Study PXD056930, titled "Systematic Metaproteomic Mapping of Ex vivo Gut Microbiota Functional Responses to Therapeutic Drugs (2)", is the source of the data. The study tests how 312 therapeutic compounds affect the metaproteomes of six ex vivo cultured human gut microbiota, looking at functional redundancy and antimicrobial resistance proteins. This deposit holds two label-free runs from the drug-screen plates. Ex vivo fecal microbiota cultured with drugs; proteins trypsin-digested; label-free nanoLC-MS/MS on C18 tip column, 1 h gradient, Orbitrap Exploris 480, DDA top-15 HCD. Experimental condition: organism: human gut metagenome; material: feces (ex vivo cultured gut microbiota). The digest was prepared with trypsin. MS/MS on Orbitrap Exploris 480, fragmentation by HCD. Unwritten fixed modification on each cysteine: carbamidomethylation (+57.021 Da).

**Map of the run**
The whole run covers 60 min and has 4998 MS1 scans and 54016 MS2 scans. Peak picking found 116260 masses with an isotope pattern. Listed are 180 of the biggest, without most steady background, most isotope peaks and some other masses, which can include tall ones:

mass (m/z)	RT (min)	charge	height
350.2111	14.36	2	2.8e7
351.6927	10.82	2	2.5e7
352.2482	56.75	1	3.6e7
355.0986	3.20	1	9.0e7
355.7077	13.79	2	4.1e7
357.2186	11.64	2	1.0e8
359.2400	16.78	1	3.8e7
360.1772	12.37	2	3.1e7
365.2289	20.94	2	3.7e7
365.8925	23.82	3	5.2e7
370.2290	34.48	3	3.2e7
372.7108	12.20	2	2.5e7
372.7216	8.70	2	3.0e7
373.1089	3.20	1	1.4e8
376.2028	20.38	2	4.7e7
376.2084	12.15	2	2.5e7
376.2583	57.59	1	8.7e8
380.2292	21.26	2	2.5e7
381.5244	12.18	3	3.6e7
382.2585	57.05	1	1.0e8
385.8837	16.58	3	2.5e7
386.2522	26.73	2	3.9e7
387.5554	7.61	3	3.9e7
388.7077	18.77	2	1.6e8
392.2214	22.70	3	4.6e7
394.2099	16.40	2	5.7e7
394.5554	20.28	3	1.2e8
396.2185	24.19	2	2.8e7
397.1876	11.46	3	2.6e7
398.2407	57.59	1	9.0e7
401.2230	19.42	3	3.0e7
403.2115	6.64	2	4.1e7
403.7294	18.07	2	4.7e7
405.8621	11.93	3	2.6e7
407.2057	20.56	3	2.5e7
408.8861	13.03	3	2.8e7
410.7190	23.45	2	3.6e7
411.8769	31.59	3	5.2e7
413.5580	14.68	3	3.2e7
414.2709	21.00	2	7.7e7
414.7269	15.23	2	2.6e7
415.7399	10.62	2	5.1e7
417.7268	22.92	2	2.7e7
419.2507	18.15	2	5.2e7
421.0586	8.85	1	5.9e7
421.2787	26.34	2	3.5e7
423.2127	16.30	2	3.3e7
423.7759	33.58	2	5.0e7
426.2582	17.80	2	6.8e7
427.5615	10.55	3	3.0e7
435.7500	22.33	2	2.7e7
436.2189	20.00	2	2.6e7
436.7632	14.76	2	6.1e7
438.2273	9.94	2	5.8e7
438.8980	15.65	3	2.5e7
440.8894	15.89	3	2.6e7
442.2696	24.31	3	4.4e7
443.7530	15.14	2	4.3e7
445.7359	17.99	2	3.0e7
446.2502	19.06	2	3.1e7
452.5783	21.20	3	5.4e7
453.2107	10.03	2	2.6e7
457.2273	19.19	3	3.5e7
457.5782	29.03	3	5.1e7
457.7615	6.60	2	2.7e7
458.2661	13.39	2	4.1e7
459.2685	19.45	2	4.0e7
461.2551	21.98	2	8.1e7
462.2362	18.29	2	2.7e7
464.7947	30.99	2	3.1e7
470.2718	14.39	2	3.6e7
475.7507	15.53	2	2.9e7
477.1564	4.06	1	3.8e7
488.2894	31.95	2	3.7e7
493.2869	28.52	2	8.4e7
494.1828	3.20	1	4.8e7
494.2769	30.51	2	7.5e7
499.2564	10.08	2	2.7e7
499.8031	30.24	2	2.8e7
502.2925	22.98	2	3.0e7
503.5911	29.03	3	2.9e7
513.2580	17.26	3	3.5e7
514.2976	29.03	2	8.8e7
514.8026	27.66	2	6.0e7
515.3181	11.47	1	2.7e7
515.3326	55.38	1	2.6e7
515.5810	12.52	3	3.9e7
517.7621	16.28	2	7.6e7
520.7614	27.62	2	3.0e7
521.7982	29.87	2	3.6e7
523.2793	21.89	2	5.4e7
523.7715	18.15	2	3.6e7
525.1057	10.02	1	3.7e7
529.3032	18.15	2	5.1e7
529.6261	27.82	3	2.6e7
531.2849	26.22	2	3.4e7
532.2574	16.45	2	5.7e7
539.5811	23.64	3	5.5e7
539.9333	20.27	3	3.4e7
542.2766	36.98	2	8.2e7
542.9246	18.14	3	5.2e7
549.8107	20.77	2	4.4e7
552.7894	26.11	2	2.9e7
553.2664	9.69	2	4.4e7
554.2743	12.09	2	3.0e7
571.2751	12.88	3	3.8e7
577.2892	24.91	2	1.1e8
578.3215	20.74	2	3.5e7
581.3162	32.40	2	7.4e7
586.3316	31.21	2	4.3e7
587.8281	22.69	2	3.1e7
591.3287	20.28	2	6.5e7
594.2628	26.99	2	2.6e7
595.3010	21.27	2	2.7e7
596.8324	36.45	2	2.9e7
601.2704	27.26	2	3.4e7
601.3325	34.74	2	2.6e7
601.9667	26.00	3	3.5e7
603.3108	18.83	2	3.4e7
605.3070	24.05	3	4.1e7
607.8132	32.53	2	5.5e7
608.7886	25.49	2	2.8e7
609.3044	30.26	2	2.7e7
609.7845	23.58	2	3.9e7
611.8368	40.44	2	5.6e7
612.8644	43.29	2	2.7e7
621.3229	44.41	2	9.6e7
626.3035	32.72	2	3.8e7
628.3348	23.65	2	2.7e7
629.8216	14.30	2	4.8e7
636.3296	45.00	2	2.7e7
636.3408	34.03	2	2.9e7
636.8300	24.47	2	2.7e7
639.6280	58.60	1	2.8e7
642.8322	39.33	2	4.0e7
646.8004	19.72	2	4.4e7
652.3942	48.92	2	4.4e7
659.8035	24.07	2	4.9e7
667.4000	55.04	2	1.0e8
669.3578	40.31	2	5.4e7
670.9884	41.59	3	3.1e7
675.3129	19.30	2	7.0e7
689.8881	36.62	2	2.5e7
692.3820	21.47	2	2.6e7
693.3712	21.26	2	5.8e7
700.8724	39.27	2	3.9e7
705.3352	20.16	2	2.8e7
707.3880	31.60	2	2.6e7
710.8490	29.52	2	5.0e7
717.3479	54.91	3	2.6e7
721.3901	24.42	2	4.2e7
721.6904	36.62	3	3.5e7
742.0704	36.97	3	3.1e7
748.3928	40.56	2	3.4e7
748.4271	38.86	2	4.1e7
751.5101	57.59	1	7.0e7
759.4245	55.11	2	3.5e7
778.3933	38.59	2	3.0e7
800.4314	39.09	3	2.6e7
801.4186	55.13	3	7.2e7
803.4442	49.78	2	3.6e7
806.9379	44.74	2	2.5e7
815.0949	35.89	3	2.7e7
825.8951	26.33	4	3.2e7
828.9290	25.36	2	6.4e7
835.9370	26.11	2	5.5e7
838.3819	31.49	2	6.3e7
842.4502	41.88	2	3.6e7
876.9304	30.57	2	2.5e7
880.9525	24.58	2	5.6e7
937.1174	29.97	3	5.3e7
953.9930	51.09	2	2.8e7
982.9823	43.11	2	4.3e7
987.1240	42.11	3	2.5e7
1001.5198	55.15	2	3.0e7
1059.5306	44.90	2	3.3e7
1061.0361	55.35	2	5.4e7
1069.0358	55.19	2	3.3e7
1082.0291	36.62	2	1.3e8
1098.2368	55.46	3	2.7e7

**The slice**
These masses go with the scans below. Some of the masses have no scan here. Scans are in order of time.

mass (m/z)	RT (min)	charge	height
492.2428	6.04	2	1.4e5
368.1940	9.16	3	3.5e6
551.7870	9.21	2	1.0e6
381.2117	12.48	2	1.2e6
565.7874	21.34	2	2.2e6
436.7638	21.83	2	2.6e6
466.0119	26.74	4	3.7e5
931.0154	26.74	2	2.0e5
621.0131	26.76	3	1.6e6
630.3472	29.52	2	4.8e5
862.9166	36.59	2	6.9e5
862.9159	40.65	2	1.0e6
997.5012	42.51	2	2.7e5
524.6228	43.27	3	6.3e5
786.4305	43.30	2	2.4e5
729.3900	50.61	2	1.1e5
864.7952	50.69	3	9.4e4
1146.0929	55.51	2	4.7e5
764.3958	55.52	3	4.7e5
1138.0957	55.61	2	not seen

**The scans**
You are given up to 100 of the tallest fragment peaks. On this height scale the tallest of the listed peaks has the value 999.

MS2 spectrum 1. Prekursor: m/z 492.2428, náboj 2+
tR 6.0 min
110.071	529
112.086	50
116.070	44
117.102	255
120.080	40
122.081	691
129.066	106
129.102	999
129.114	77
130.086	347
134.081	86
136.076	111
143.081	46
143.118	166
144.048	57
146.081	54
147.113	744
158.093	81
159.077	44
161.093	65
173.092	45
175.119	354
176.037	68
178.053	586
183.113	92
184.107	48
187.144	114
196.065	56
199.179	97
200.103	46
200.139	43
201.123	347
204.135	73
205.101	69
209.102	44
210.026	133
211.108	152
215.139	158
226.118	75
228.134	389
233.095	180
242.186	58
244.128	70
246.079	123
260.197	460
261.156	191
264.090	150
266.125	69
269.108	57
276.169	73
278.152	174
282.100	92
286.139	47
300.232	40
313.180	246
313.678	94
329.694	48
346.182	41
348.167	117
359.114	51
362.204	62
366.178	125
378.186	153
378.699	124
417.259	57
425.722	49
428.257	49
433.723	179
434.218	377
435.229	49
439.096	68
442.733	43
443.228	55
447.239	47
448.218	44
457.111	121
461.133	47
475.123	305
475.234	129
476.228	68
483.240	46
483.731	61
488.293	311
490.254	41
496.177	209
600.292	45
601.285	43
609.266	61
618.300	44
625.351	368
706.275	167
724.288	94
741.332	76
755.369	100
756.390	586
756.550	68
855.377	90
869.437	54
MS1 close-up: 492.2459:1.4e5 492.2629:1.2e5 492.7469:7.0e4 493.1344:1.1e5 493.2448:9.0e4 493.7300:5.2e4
Top hit: EVHQDDIK
Confidence: fairly confident
Fragment assignments: {"y1 +K": 147.113, "y2 +I": 260.197, "y4 +DD": 490.254, "y5 +Q": 618.300, "y6 +H": 755.369, "y6++": 378.186, "b3 +EVH": 366.178, "b5 +QD": 609.266, "b6 +D": 724.288, "y1-H2O": 129.102, "y1-NH3": 130.086, "y2-H2O": 242.186, "y5-H2O": 600.292, "y5-NH3": 601.285, "b2-H2O": 211.108, "b3-H2O": 348.167, "b4-H2O": 476.228, "b6-H2O": 706.275, "a2": 201.123, "precursor-H2O++": 483.240, "precursor-NH3++": 483.731, "HQDD internal": 496.177, "immonium H": 110.071}

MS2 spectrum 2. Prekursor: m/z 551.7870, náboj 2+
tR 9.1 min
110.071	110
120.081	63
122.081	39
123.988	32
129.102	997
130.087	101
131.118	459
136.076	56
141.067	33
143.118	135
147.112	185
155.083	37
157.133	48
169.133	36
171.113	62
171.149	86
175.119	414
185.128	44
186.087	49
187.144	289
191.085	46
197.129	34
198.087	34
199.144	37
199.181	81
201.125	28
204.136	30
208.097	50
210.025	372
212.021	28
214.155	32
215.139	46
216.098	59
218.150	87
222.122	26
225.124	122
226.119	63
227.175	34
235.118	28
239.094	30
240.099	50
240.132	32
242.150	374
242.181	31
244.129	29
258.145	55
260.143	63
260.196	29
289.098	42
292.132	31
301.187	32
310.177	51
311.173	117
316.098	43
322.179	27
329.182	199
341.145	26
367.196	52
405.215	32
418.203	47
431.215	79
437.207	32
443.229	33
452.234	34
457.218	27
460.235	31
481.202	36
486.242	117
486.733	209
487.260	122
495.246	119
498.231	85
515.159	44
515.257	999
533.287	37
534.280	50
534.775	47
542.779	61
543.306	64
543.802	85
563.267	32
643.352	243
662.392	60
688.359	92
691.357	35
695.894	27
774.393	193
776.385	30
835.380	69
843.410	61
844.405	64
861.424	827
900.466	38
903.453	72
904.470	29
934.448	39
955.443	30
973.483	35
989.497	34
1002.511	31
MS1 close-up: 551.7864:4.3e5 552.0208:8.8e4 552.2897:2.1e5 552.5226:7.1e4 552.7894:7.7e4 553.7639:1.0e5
Top hit: LQSMKPGADR
Confidence: confident
Fragment assignments: {"y1 +R": 175.119, "y4 +GAD": 418.203, "y5 +P": 515.257, "y6 +K": 643.352, "y6++": 322.179, "y7 +M": 774.393, "y8 +S": 861.424, "y8++": 431.215, "y9++ +Q": 495.246, "b2 +LQ": 242.150, "b3 +S": 329.182, "y5-NH3": 498.231, "y8-H2O": 843.410, "y8-NH3": 844.405, "y9-H2O++": 486.242, "y9-NH3++": 486.733, "b2-NH3": 225.124, "b3-H2O": 311.173, "a2": 214.155, "a3": 301.187, "precursor-H2O++": 542.779, "PG internal": 155.083, "QS-H2O internal": 198.087, "QS internal": 216.098, "PGA internal": 226.119, "MK internal": 260.143, "PGAD internal": 341.145}

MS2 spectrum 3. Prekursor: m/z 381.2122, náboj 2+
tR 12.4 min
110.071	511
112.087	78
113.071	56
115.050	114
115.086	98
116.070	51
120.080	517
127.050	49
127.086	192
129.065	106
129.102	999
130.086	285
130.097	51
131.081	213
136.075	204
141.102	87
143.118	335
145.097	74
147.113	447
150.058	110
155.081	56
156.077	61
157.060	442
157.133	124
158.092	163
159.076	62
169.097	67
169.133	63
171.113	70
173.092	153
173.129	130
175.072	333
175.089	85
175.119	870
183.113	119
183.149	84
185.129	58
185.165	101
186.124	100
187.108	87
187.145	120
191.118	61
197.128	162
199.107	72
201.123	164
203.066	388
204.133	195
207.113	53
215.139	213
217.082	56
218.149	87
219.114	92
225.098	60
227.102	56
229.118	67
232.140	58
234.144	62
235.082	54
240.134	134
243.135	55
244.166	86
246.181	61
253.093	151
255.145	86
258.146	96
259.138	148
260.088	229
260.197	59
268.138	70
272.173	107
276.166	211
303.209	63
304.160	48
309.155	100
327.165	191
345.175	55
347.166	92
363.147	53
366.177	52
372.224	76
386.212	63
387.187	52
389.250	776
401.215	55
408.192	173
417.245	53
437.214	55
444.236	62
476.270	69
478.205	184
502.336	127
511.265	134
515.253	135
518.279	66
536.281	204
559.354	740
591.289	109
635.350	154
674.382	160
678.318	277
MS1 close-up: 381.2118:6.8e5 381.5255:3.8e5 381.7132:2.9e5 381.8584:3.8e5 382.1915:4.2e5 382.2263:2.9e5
Top hit: SDGIITR
Confidence: fairly confident
Fragment assignments: {"y1 +R": 175.119, "y2 +T": 276.166, "y3 +I": 389.250, "y4 +I": 502.336, "y5 +G": 559.354, "y6 +D": 674.382, "b2 +SD": 203.066, "b3 +G": 260.088, "y1-NH3": 158.092, "y2-NH3": 259.138, "y3-NH3": 372.224, "a2": 175.072, "immonium R-NH3": 112.087}

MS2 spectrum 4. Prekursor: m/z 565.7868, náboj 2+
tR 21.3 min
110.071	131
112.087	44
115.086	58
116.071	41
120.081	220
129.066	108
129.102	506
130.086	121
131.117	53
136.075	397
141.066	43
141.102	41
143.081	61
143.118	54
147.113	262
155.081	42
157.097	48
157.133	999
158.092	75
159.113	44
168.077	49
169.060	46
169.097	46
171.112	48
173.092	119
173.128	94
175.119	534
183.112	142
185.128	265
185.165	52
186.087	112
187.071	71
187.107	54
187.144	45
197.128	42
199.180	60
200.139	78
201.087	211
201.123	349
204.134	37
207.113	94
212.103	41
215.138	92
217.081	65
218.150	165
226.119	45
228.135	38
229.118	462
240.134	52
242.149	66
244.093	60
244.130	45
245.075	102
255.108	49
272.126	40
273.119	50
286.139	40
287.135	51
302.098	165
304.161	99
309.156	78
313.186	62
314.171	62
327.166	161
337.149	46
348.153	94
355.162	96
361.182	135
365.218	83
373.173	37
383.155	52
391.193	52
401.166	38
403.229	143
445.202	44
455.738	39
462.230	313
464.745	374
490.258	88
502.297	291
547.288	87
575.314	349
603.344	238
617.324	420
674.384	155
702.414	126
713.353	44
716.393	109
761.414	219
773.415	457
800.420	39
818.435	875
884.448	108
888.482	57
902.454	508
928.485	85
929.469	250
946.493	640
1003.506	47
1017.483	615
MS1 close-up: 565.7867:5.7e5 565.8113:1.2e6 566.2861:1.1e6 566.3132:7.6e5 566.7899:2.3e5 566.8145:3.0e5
Top hit: none found

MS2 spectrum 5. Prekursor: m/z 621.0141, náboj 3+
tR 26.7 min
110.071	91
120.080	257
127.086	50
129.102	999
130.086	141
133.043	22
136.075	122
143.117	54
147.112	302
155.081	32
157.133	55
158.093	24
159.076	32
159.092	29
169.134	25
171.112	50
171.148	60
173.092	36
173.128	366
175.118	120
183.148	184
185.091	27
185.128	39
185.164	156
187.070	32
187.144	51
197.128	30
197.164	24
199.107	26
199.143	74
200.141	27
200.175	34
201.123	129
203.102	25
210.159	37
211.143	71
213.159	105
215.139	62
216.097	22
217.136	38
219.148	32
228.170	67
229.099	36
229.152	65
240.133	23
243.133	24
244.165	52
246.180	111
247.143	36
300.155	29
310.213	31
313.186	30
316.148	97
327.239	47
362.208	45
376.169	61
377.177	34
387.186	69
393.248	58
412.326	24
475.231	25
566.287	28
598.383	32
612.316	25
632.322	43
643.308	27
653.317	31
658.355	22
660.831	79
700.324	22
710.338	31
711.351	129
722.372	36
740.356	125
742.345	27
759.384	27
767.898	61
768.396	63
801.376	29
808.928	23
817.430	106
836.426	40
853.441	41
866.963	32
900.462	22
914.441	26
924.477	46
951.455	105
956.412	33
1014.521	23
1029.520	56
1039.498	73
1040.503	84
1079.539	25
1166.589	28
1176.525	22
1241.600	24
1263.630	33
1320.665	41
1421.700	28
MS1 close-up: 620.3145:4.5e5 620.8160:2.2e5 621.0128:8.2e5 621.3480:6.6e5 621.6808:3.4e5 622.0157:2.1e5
Top hit: KVVLTGPSKDNTPMFVK
Confidence: confident
Fragment assignments: {"y1 +K": 147.112, "y2 +V": 246.180, "y3 +F": 393.248, "y3++": 197.128, "y7": 836.426, "y8 +D": 951.455, "y9 +K": 1079.539, "y10 +S": 1166.589, "y11 +P": 1263.630, "y11++": 632.322, "y12 +G": 1320.665, "y12++": 660.831, "y13 +T": 1421.700, "y13++": 711.351, "y14++ +L": 767.898, "y15++ +V": 817.430, "y16++ +V": 866.963, "b2 +KV": 228.170, "b3 +V": 327.239, "b6 +LTG": 598.383, "y1-H2O": 129.102, "y1-NH3": 130.086, "y2-NH3": 229.152, "y14-NH3++": 759.384, "y15-NH3++": 808.928, "b2-H2O": 210.159, "b2-NH3": 211.143, "b3-NH3": 310.213, "a2": 200.175, "PSK internal": 313.186, "PMF internal": 376.169, "immonium F": 120.080, "y14++ isotope": 768.396}

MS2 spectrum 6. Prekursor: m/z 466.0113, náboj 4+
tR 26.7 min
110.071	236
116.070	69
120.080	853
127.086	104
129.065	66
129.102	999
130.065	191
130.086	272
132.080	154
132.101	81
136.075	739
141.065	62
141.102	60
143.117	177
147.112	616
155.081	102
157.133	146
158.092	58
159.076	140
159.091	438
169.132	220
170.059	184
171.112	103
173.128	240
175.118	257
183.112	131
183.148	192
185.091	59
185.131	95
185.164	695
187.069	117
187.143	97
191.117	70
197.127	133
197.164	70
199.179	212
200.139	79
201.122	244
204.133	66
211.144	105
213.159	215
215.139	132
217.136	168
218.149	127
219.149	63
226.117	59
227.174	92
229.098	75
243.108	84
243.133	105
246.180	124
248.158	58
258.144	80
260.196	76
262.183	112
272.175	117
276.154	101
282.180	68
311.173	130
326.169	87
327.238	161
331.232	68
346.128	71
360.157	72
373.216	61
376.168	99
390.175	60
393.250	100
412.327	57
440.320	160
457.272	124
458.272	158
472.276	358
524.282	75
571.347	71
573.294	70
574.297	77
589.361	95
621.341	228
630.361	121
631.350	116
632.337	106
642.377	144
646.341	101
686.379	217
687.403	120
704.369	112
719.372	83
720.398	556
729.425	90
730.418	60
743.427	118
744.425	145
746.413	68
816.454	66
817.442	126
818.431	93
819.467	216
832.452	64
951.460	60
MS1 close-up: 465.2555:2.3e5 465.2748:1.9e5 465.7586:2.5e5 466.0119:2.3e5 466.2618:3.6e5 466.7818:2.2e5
The same neutral mass as scan 5, in a different charge state and at about the same time. Recurring here: scan 5's b3, y1, y2, y3, y3++, y8 and y15++.
Top hit: KVVLTGPSKDNTPMFVK
Confidence: confident
Fragment assignments: {"y1 +K": 147.112, "y2 +V": 246.180, "y3 +F": 393.250, "y3++": 197.127, "y4 +M": 524.282, "y5 +P": 621.341, "y5++": 311.173, "y8 +DNT": 951.460, "y15++": 817.442, "b3 +KVV": 327.238, "b4 +L": 440.320, "y1-H2O": 129.102, "y1-NH3": 130.086, "y6-H2O": 704.369, "y7-H2O": 818.431, "b2-NH3": 211.144, "b5-H2O++": 262.183, "a4": 412.327, "PMF internal": 376.168, "immonium F": 120.080}

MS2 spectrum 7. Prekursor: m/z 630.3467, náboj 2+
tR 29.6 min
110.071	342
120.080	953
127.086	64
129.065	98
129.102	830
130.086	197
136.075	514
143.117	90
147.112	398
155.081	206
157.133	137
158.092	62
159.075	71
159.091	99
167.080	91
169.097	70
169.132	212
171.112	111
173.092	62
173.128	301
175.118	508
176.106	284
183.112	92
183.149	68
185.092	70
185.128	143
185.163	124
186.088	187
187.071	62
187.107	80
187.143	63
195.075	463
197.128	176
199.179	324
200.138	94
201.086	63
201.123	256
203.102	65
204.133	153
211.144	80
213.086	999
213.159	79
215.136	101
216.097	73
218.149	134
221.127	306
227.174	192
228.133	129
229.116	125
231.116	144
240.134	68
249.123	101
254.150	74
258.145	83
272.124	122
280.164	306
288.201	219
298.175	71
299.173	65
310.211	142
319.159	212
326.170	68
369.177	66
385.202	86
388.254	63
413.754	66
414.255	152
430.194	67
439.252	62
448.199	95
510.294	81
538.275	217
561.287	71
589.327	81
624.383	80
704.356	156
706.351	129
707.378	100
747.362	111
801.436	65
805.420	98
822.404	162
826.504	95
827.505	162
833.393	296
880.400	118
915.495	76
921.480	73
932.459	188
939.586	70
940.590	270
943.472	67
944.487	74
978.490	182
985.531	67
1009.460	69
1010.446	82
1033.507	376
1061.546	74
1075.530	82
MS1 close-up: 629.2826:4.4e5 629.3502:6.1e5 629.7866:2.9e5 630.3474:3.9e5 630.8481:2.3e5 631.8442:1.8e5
Top hit: LLTVEDETAIR
Confidence: confident
Fragment assignments: {"y1 +R": 175.118, "y2 +I": 288.201, "y5 +ETA": 589.327, "y6 +D": 704.356, "y7 +E": 833.393, "y8 +V": 932.459, "y9 +T": 1033.507, "b2 +LL": 227.174, "y1-NH3": 158.092, "b3-H2O": 310.211, "a2": 199.179}

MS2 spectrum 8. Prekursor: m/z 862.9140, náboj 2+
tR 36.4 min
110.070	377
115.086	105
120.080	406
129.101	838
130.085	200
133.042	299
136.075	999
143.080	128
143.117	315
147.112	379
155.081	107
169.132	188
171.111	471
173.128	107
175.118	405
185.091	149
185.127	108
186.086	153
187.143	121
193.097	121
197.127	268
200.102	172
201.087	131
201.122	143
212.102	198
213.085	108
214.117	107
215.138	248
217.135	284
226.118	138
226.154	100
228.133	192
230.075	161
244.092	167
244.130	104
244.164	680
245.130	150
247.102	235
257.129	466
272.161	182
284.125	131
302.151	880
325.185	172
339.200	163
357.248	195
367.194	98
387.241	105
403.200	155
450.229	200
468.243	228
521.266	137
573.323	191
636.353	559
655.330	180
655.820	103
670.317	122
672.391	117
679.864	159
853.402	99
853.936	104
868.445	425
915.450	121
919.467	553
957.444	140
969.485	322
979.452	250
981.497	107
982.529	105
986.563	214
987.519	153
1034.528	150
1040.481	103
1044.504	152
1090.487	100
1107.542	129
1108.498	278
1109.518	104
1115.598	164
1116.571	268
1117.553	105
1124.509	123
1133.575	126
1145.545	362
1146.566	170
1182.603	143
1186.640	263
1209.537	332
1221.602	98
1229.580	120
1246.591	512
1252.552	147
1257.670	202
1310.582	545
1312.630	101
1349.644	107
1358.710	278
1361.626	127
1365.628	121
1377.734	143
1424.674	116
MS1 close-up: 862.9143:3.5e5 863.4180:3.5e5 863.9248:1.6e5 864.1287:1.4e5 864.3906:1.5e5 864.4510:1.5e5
Top hit: GLMITTECM[+15.9949]VTDLPK
Confidence: confident
Fragment assignments: {"y1 +K": 147.112, "y2 +P": 244.164, "y3 +L": 357.248, "y5 +TD": 573.323, "y6 +V": 672.391, "y8 +CM[+15.9949]": 979.452, "y9 +E": 1108.498, "y10 +T": 1209.537, "y11 +T": 1310.582, "b2 +GL": 171.111, "b3 +M": 302.151, "y1-H2O": 129.101, "y1-NH3": 130.085, "y2-H2O": 226.154, "y8-CH4SO": 915.450, "y9-H2O": 1090.487, "y10-CH4SO": 1145.545, "y11-CH4SO": 1246.591, "a2": 143.117, "immonium C(cam)": 133.042}

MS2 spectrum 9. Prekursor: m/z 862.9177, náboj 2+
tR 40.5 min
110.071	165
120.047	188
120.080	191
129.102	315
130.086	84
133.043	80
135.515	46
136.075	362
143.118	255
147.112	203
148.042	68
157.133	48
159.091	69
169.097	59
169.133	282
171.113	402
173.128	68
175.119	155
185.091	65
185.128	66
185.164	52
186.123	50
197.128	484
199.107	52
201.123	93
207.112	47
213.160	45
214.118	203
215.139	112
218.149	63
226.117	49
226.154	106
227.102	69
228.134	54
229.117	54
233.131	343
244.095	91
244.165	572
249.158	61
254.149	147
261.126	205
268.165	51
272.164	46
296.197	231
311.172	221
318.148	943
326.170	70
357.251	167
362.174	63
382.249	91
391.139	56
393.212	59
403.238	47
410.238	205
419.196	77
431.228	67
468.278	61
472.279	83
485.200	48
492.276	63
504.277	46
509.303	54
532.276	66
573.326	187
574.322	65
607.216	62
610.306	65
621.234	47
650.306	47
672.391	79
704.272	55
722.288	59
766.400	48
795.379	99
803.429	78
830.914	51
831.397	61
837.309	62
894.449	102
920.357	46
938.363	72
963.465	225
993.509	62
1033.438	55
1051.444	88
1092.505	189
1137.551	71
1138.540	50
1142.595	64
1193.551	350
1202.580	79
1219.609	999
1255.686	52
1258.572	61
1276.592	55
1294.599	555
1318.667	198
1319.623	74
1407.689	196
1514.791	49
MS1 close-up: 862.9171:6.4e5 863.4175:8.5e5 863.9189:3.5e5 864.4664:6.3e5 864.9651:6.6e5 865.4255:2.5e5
Same precursor as scan 8, but 4 min later. A modification may sit on another residue here, which would move the fragments between the two sites. The peaks in common include scan 8's b2, y1, y2, y3, y5 and y6.
Top hit: GLM[+15.9949]ITTECMVTDLPK
Confidence: confident
Fragment assignments: {"y1 +K": 147.112, "y2 +P": 244.165, "y3 +L": 357.251, "y4 +D": 472.279, "y5 +T": 573.326, "y6 +V": 672.391, "y7 +M": 803.429, "y8 +C": 963.465, "y9 +E": 1092.505, "y10 +T": 1193.551, "y11 +T": 1294.599, "y12 +I": 1407.689, "b2 +GL": 171.113, "b3 +M[+15.9949]": 318.148, "b4 +I": 431.228, "b5 +T": 532.276, "y1-H2O": 129.102, "y1-NH3": 130.086, "y2-H2O": 226.154, "y7-H2O++": 393.212, "y11-H2O": 1276.592, "b3-CH4SO": 254.149, "b5-CH4SO": 468.278, "a2": 143.118, "a4": 403.238, "precursor-CH4SO++": 830.914, "DLP internal": 326.170, "M[+15.9949]IT internal": 362.174, "immonium C(cam)": 133.043}

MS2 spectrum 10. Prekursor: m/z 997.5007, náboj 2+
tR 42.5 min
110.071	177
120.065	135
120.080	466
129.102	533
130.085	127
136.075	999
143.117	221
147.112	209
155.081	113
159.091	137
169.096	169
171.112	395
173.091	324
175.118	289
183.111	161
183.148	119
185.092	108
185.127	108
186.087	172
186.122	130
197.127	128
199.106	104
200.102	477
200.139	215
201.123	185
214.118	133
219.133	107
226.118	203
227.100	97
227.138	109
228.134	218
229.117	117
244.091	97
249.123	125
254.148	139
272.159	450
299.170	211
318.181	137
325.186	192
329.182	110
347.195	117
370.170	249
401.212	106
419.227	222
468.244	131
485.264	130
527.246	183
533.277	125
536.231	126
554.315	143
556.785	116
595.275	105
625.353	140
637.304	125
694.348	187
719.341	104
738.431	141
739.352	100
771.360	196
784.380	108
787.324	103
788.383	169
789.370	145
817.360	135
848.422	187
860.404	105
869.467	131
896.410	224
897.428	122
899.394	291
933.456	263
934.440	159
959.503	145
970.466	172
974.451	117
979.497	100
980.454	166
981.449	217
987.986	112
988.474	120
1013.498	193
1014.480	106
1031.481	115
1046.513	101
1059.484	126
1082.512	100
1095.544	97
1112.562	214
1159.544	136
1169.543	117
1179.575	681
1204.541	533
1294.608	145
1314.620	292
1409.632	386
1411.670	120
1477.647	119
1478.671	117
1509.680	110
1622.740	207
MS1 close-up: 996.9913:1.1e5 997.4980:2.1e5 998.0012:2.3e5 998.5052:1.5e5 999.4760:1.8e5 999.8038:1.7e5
Top hit: TAVVNVDDPYAGLMAETAR as its M+1 isotope
Confidence: fairly confident
Fragment assignments: {"y1 +R": 175.118, "y8": 848.422, "y10 +YA": 1082.512, "y11 +P": 1179.575, "y12 +D": 1294.608, "y13 +D": 1409.632, "y15 +NV": 1622.740, "b2 +TA": 173.091, "b3 +V": 272.159, "b5 +VN": 485.264, "b2-H2O": 155.081, "b3-H2O": 254.148, "b5-NH3": 468.244, "precursor-H2O++": 987.986, "precursor-NH3++": 988.474, "immonium Y": 136.075}

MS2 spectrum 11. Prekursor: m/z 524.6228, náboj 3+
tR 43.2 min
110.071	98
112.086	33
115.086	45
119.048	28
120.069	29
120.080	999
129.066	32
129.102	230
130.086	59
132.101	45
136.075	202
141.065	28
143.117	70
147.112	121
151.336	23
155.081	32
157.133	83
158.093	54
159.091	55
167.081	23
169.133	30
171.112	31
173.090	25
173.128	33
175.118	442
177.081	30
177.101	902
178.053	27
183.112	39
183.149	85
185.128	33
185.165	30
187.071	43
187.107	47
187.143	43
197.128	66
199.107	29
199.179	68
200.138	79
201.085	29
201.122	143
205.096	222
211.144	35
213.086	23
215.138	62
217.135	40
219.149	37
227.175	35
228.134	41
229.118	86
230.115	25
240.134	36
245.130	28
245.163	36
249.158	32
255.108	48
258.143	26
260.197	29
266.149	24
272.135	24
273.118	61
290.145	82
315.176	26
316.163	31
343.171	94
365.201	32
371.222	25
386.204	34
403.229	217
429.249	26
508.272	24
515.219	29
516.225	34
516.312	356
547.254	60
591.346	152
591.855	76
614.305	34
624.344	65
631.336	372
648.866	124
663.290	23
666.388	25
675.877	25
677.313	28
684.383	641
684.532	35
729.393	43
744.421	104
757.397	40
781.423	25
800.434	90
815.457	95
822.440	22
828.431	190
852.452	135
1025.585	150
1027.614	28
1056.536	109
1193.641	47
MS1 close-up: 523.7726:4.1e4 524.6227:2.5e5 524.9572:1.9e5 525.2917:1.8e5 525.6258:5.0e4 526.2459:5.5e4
Top hit: GFADRPIALDIIDR
Confidence: confident
Fragment assignments: {"y1 +R": 175.118, "y2 +D": 290.145, "y3 +I": 403.229, "y4 +I": 516.312, "y5 +D": 631.336, "y6 +L": 744.421, "y7 +A": 815.457, "y9 +PI": 1025.585, "y10++ +R": 591.346, "y11++ +D": 648.866, "y12++ +A": 684.383, "b2 +GF": 205.096, "b5 +ADR": 547.254, "b7 +PI": 757.397, "b8 +A": 828.431, "b10 +LD": 1056.536, "y1-NH3": 158.093, "y2-H2O": 272.135, "y2-NH3": 273.118, "y3-NH3": 386.204, "y5-NH3": 614.305, "y12-NH3++": 675.877, "a2": 177.101, "a8": 800.434, "IA-CO internal": 157.133, "PI-CO internal": 183.149, "IA internal": 185.128, "AD internal": 187.071, "II-CO internal": 199.179, "LD-CO internal": 201.122, "PI internal": 211.144, "II internal": 227.175, "LD internal": 229.118, "ADR internal": 343.171, "immonium R-NH3": 112.086, "immonium F": 120.080}

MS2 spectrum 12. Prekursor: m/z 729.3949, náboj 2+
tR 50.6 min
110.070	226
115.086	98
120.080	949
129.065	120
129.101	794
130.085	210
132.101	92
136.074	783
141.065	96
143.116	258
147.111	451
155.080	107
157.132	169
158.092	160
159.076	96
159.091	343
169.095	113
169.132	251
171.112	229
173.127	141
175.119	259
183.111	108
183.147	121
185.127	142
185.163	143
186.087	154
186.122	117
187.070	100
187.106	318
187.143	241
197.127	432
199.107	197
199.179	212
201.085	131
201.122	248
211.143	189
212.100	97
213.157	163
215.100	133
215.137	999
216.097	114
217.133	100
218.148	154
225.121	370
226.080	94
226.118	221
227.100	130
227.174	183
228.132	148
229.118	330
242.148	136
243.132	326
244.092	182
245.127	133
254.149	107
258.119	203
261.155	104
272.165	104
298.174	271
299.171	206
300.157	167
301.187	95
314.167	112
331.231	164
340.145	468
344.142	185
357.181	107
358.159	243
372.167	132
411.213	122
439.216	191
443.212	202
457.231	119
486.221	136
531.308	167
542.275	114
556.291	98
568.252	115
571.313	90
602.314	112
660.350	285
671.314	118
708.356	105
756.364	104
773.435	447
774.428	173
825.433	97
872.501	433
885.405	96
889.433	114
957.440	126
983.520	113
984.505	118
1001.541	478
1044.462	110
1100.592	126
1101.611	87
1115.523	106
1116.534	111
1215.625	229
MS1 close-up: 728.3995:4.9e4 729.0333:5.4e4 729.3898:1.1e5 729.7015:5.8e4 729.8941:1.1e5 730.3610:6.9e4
Top hit: ELDVEVIEAELAK
Confidence: fairly confident
Fragment assignments: {"y1 +K": 147.111, "y2 +A": 218.148, "y3 +L": 331.231, "y5 +AE": 531.308, "y6 +E": 660.350, "y7 +I": 773.435, "y8 +V": 872.501, "y9 +E": 1001.541, "y11 +DV": 1215.625, "b2 +EL": 243.132, "b3 +D": 358.159, "b4 +V": 457.231, "y1-H2O": 129.101, "y1-NH3": 130.085, "y2-NH3": 201.122, "y9-NH3": 984.505, "b2-H2O": 225.121, "b3-H2O": 340.145, "b4-H2O": 439.216, "b5-H2O": 568.252, "a2": 215.137, "IEA internal": 314.167, "DVE internal": 344.142, "DVEV internal": 443.212}

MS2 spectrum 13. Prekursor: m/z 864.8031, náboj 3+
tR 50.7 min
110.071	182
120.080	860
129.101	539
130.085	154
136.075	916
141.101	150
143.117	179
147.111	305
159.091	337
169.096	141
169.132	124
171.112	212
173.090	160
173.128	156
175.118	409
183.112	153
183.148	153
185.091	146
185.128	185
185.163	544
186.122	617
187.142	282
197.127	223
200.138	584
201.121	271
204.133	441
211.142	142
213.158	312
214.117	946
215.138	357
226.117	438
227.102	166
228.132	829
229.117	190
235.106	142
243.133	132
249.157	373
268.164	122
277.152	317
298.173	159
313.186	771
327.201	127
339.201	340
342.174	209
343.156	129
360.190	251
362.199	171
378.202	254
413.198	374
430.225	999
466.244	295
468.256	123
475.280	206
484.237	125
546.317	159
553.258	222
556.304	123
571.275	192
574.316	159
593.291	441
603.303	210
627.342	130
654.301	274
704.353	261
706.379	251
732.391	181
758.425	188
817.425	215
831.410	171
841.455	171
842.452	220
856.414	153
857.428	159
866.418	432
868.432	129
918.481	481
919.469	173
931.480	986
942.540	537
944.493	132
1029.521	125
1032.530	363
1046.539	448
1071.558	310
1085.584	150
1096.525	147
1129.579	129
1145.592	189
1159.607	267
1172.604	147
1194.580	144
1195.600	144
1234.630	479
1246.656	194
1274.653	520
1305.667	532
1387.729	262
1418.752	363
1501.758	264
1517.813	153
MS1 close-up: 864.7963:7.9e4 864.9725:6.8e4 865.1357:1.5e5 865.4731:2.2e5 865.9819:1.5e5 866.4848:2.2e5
Top hit: IYTLTLAPSLDSATITPQIYPEGK
Confidence: fairly confident
Fragment assignments: {"y1 +K": 147.111, "y2 +G": 204.133, "y4 +PE": 430.225, "y5 +Y": 593.291, "y6 +I": 706.379, "y8 +PQ": 931.480, "y8++": 466.244, "y9 +T": 1032.530, "y10 +I": 1145.592, "y11 +T": 1246.656, "y18++": 944.493, "b2 +IY": 277.152, "b3 +T": 378.202, "y1-H2O": 129.101, "y1-NH3": 130.085, "y2-H2O": 186.122, "y4-NH3": 413.198, "y14-H2O": 1501.758, "b3-H2O": 360.190, "b5-H2O": 574.316, "b9-H2O": 942.540, "a2": 249.157, "PSL internal": 298.173, "PQI internal": 339.201, "immonium Y": 136.075}

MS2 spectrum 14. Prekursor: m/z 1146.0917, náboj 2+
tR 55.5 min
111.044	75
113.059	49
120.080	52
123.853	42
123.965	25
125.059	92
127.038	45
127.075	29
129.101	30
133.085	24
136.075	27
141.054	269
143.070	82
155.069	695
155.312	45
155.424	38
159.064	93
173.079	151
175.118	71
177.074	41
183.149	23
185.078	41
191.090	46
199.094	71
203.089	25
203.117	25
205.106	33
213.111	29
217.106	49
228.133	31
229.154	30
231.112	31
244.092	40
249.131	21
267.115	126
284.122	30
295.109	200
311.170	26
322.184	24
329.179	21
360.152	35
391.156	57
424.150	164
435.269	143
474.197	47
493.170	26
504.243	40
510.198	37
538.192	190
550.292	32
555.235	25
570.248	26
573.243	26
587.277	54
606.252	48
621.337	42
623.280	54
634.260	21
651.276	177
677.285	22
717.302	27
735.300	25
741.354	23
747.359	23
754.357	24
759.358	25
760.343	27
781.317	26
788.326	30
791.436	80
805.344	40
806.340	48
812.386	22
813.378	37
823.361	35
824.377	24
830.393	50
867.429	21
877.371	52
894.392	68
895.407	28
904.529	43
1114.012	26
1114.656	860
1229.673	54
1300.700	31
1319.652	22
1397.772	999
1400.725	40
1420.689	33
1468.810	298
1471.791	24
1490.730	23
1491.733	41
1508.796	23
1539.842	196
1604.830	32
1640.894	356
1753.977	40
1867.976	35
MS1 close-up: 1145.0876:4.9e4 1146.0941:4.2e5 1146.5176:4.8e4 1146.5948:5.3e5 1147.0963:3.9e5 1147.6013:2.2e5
Top hit: M[+15.9949]FENITAAPADPILGLADLFR
Confidence: confident
Fragment assignments: {"y1 +R": 175.118, "y2 +F": 322.184, "y3 +L": 435.269, "y4 +D": 550.292, "y5 +A": 621.337, "y7 +GL": 791.436, "y8 +L": 904.529, "y10 +PI": 1114.656, "y11 +D": 1229.673, "y13 +PA": 1397.772, "y14 +A": 1468.810, "y15 +A": 1539.842, "y16 +T": 1640.894, "y17 +I": 1753.977, "b2 +M[+15.9949]F": 295.109, "b3 +E": 424.150, "b4 +N": 538.192, "b5 +I": 651.276, "b7 +TA": 823.361, "b8 +A": 894.392, "b2-CH4SO": 231.112, "b3-CH4SO": 360.152, "b4-CH4SO": 474.197, "b5-CH4SO": 587.277, "b6-NH3": 735.300, "b7-CH4SO": 759.358, "b7-H2O": 805.344, "b7-NH3": 806.340, "b8-NH3": 877.371, "a2": 267.115, "a4": 510.198, "a5": 623.280, "NI internal": 228.133, "EN internal": 244.092, "PAD internal": 284.122, "AAPA internal": 311.170, "NIT internal": 329.179, "FEN internal": 391.156, "FENI internal": 504.243, "immonium F": 120.080}

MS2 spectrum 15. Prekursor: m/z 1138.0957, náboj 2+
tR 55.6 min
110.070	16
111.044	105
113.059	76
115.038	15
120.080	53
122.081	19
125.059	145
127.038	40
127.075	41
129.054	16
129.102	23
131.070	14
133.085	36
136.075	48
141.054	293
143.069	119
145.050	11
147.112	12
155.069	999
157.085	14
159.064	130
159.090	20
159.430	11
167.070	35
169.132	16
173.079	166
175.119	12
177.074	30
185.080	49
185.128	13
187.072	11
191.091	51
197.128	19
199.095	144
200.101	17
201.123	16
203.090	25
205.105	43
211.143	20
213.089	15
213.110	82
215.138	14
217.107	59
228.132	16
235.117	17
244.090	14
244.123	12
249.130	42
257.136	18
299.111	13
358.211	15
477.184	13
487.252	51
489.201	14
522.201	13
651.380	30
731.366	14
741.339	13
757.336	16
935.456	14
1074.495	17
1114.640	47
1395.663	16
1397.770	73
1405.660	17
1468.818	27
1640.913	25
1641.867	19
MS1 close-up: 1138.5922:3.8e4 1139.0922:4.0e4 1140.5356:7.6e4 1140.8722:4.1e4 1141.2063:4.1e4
Relative to scan 14, the neutral mass is about 15.99 Da lighter. Shared peaks include that scan's y1, y10, y13, y14 and y16. Moved by the same mass: that scan's b4 to 522.201.
Top hit: MFENITAAPADPILGLADLFR
Confidence: fairly confident
Fragment assignments: {"y1 +R": 175.119, "y10": 1114.640, "y13 +PAD": 1397.770, "y14 +A": 1468.818, "y16 +TA": 1640.913, "b4": 522.201, "immonium F": 120.080}

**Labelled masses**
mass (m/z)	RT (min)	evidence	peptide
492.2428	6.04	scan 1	EVHQDDIK
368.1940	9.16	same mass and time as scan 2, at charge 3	LQSMKPGADR
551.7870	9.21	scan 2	LQSMKPGADR
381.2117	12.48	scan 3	SDGIITR
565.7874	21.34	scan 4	not assigned
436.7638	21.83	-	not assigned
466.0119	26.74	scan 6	KVVLTGPSKDNTPMFVK
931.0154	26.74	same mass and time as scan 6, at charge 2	KVVLTGPSKDNTPMFVK
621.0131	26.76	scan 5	KVVLTGPSKDNTPMFVK
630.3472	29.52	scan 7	LLTVEDETAIR
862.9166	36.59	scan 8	GLMITTECM[+15.9949]VTDLPK
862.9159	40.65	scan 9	GLM[+15.9949]ITTECMVTDLPK
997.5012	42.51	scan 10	TAVVNVDDPYAGLMAETAR as its M+1 isotope
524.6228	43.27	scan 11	GFADRPIALDIIDR
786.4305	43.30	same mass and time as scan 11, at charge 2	GFADRPIALDIIDR
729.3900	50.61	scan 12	ELDVEVIEAELAK
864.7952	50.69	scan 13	IYTLTLAPSLDSATITPQIYPEGK
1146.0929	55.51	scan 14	M[+15.9949]FENITAAPADPILGLADLFR
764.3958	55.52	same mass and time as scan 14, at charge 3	M[+15.9949]FENITAAPADPILGLADLFR
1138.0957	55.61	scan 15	MFENITAAPADPILGLADLFR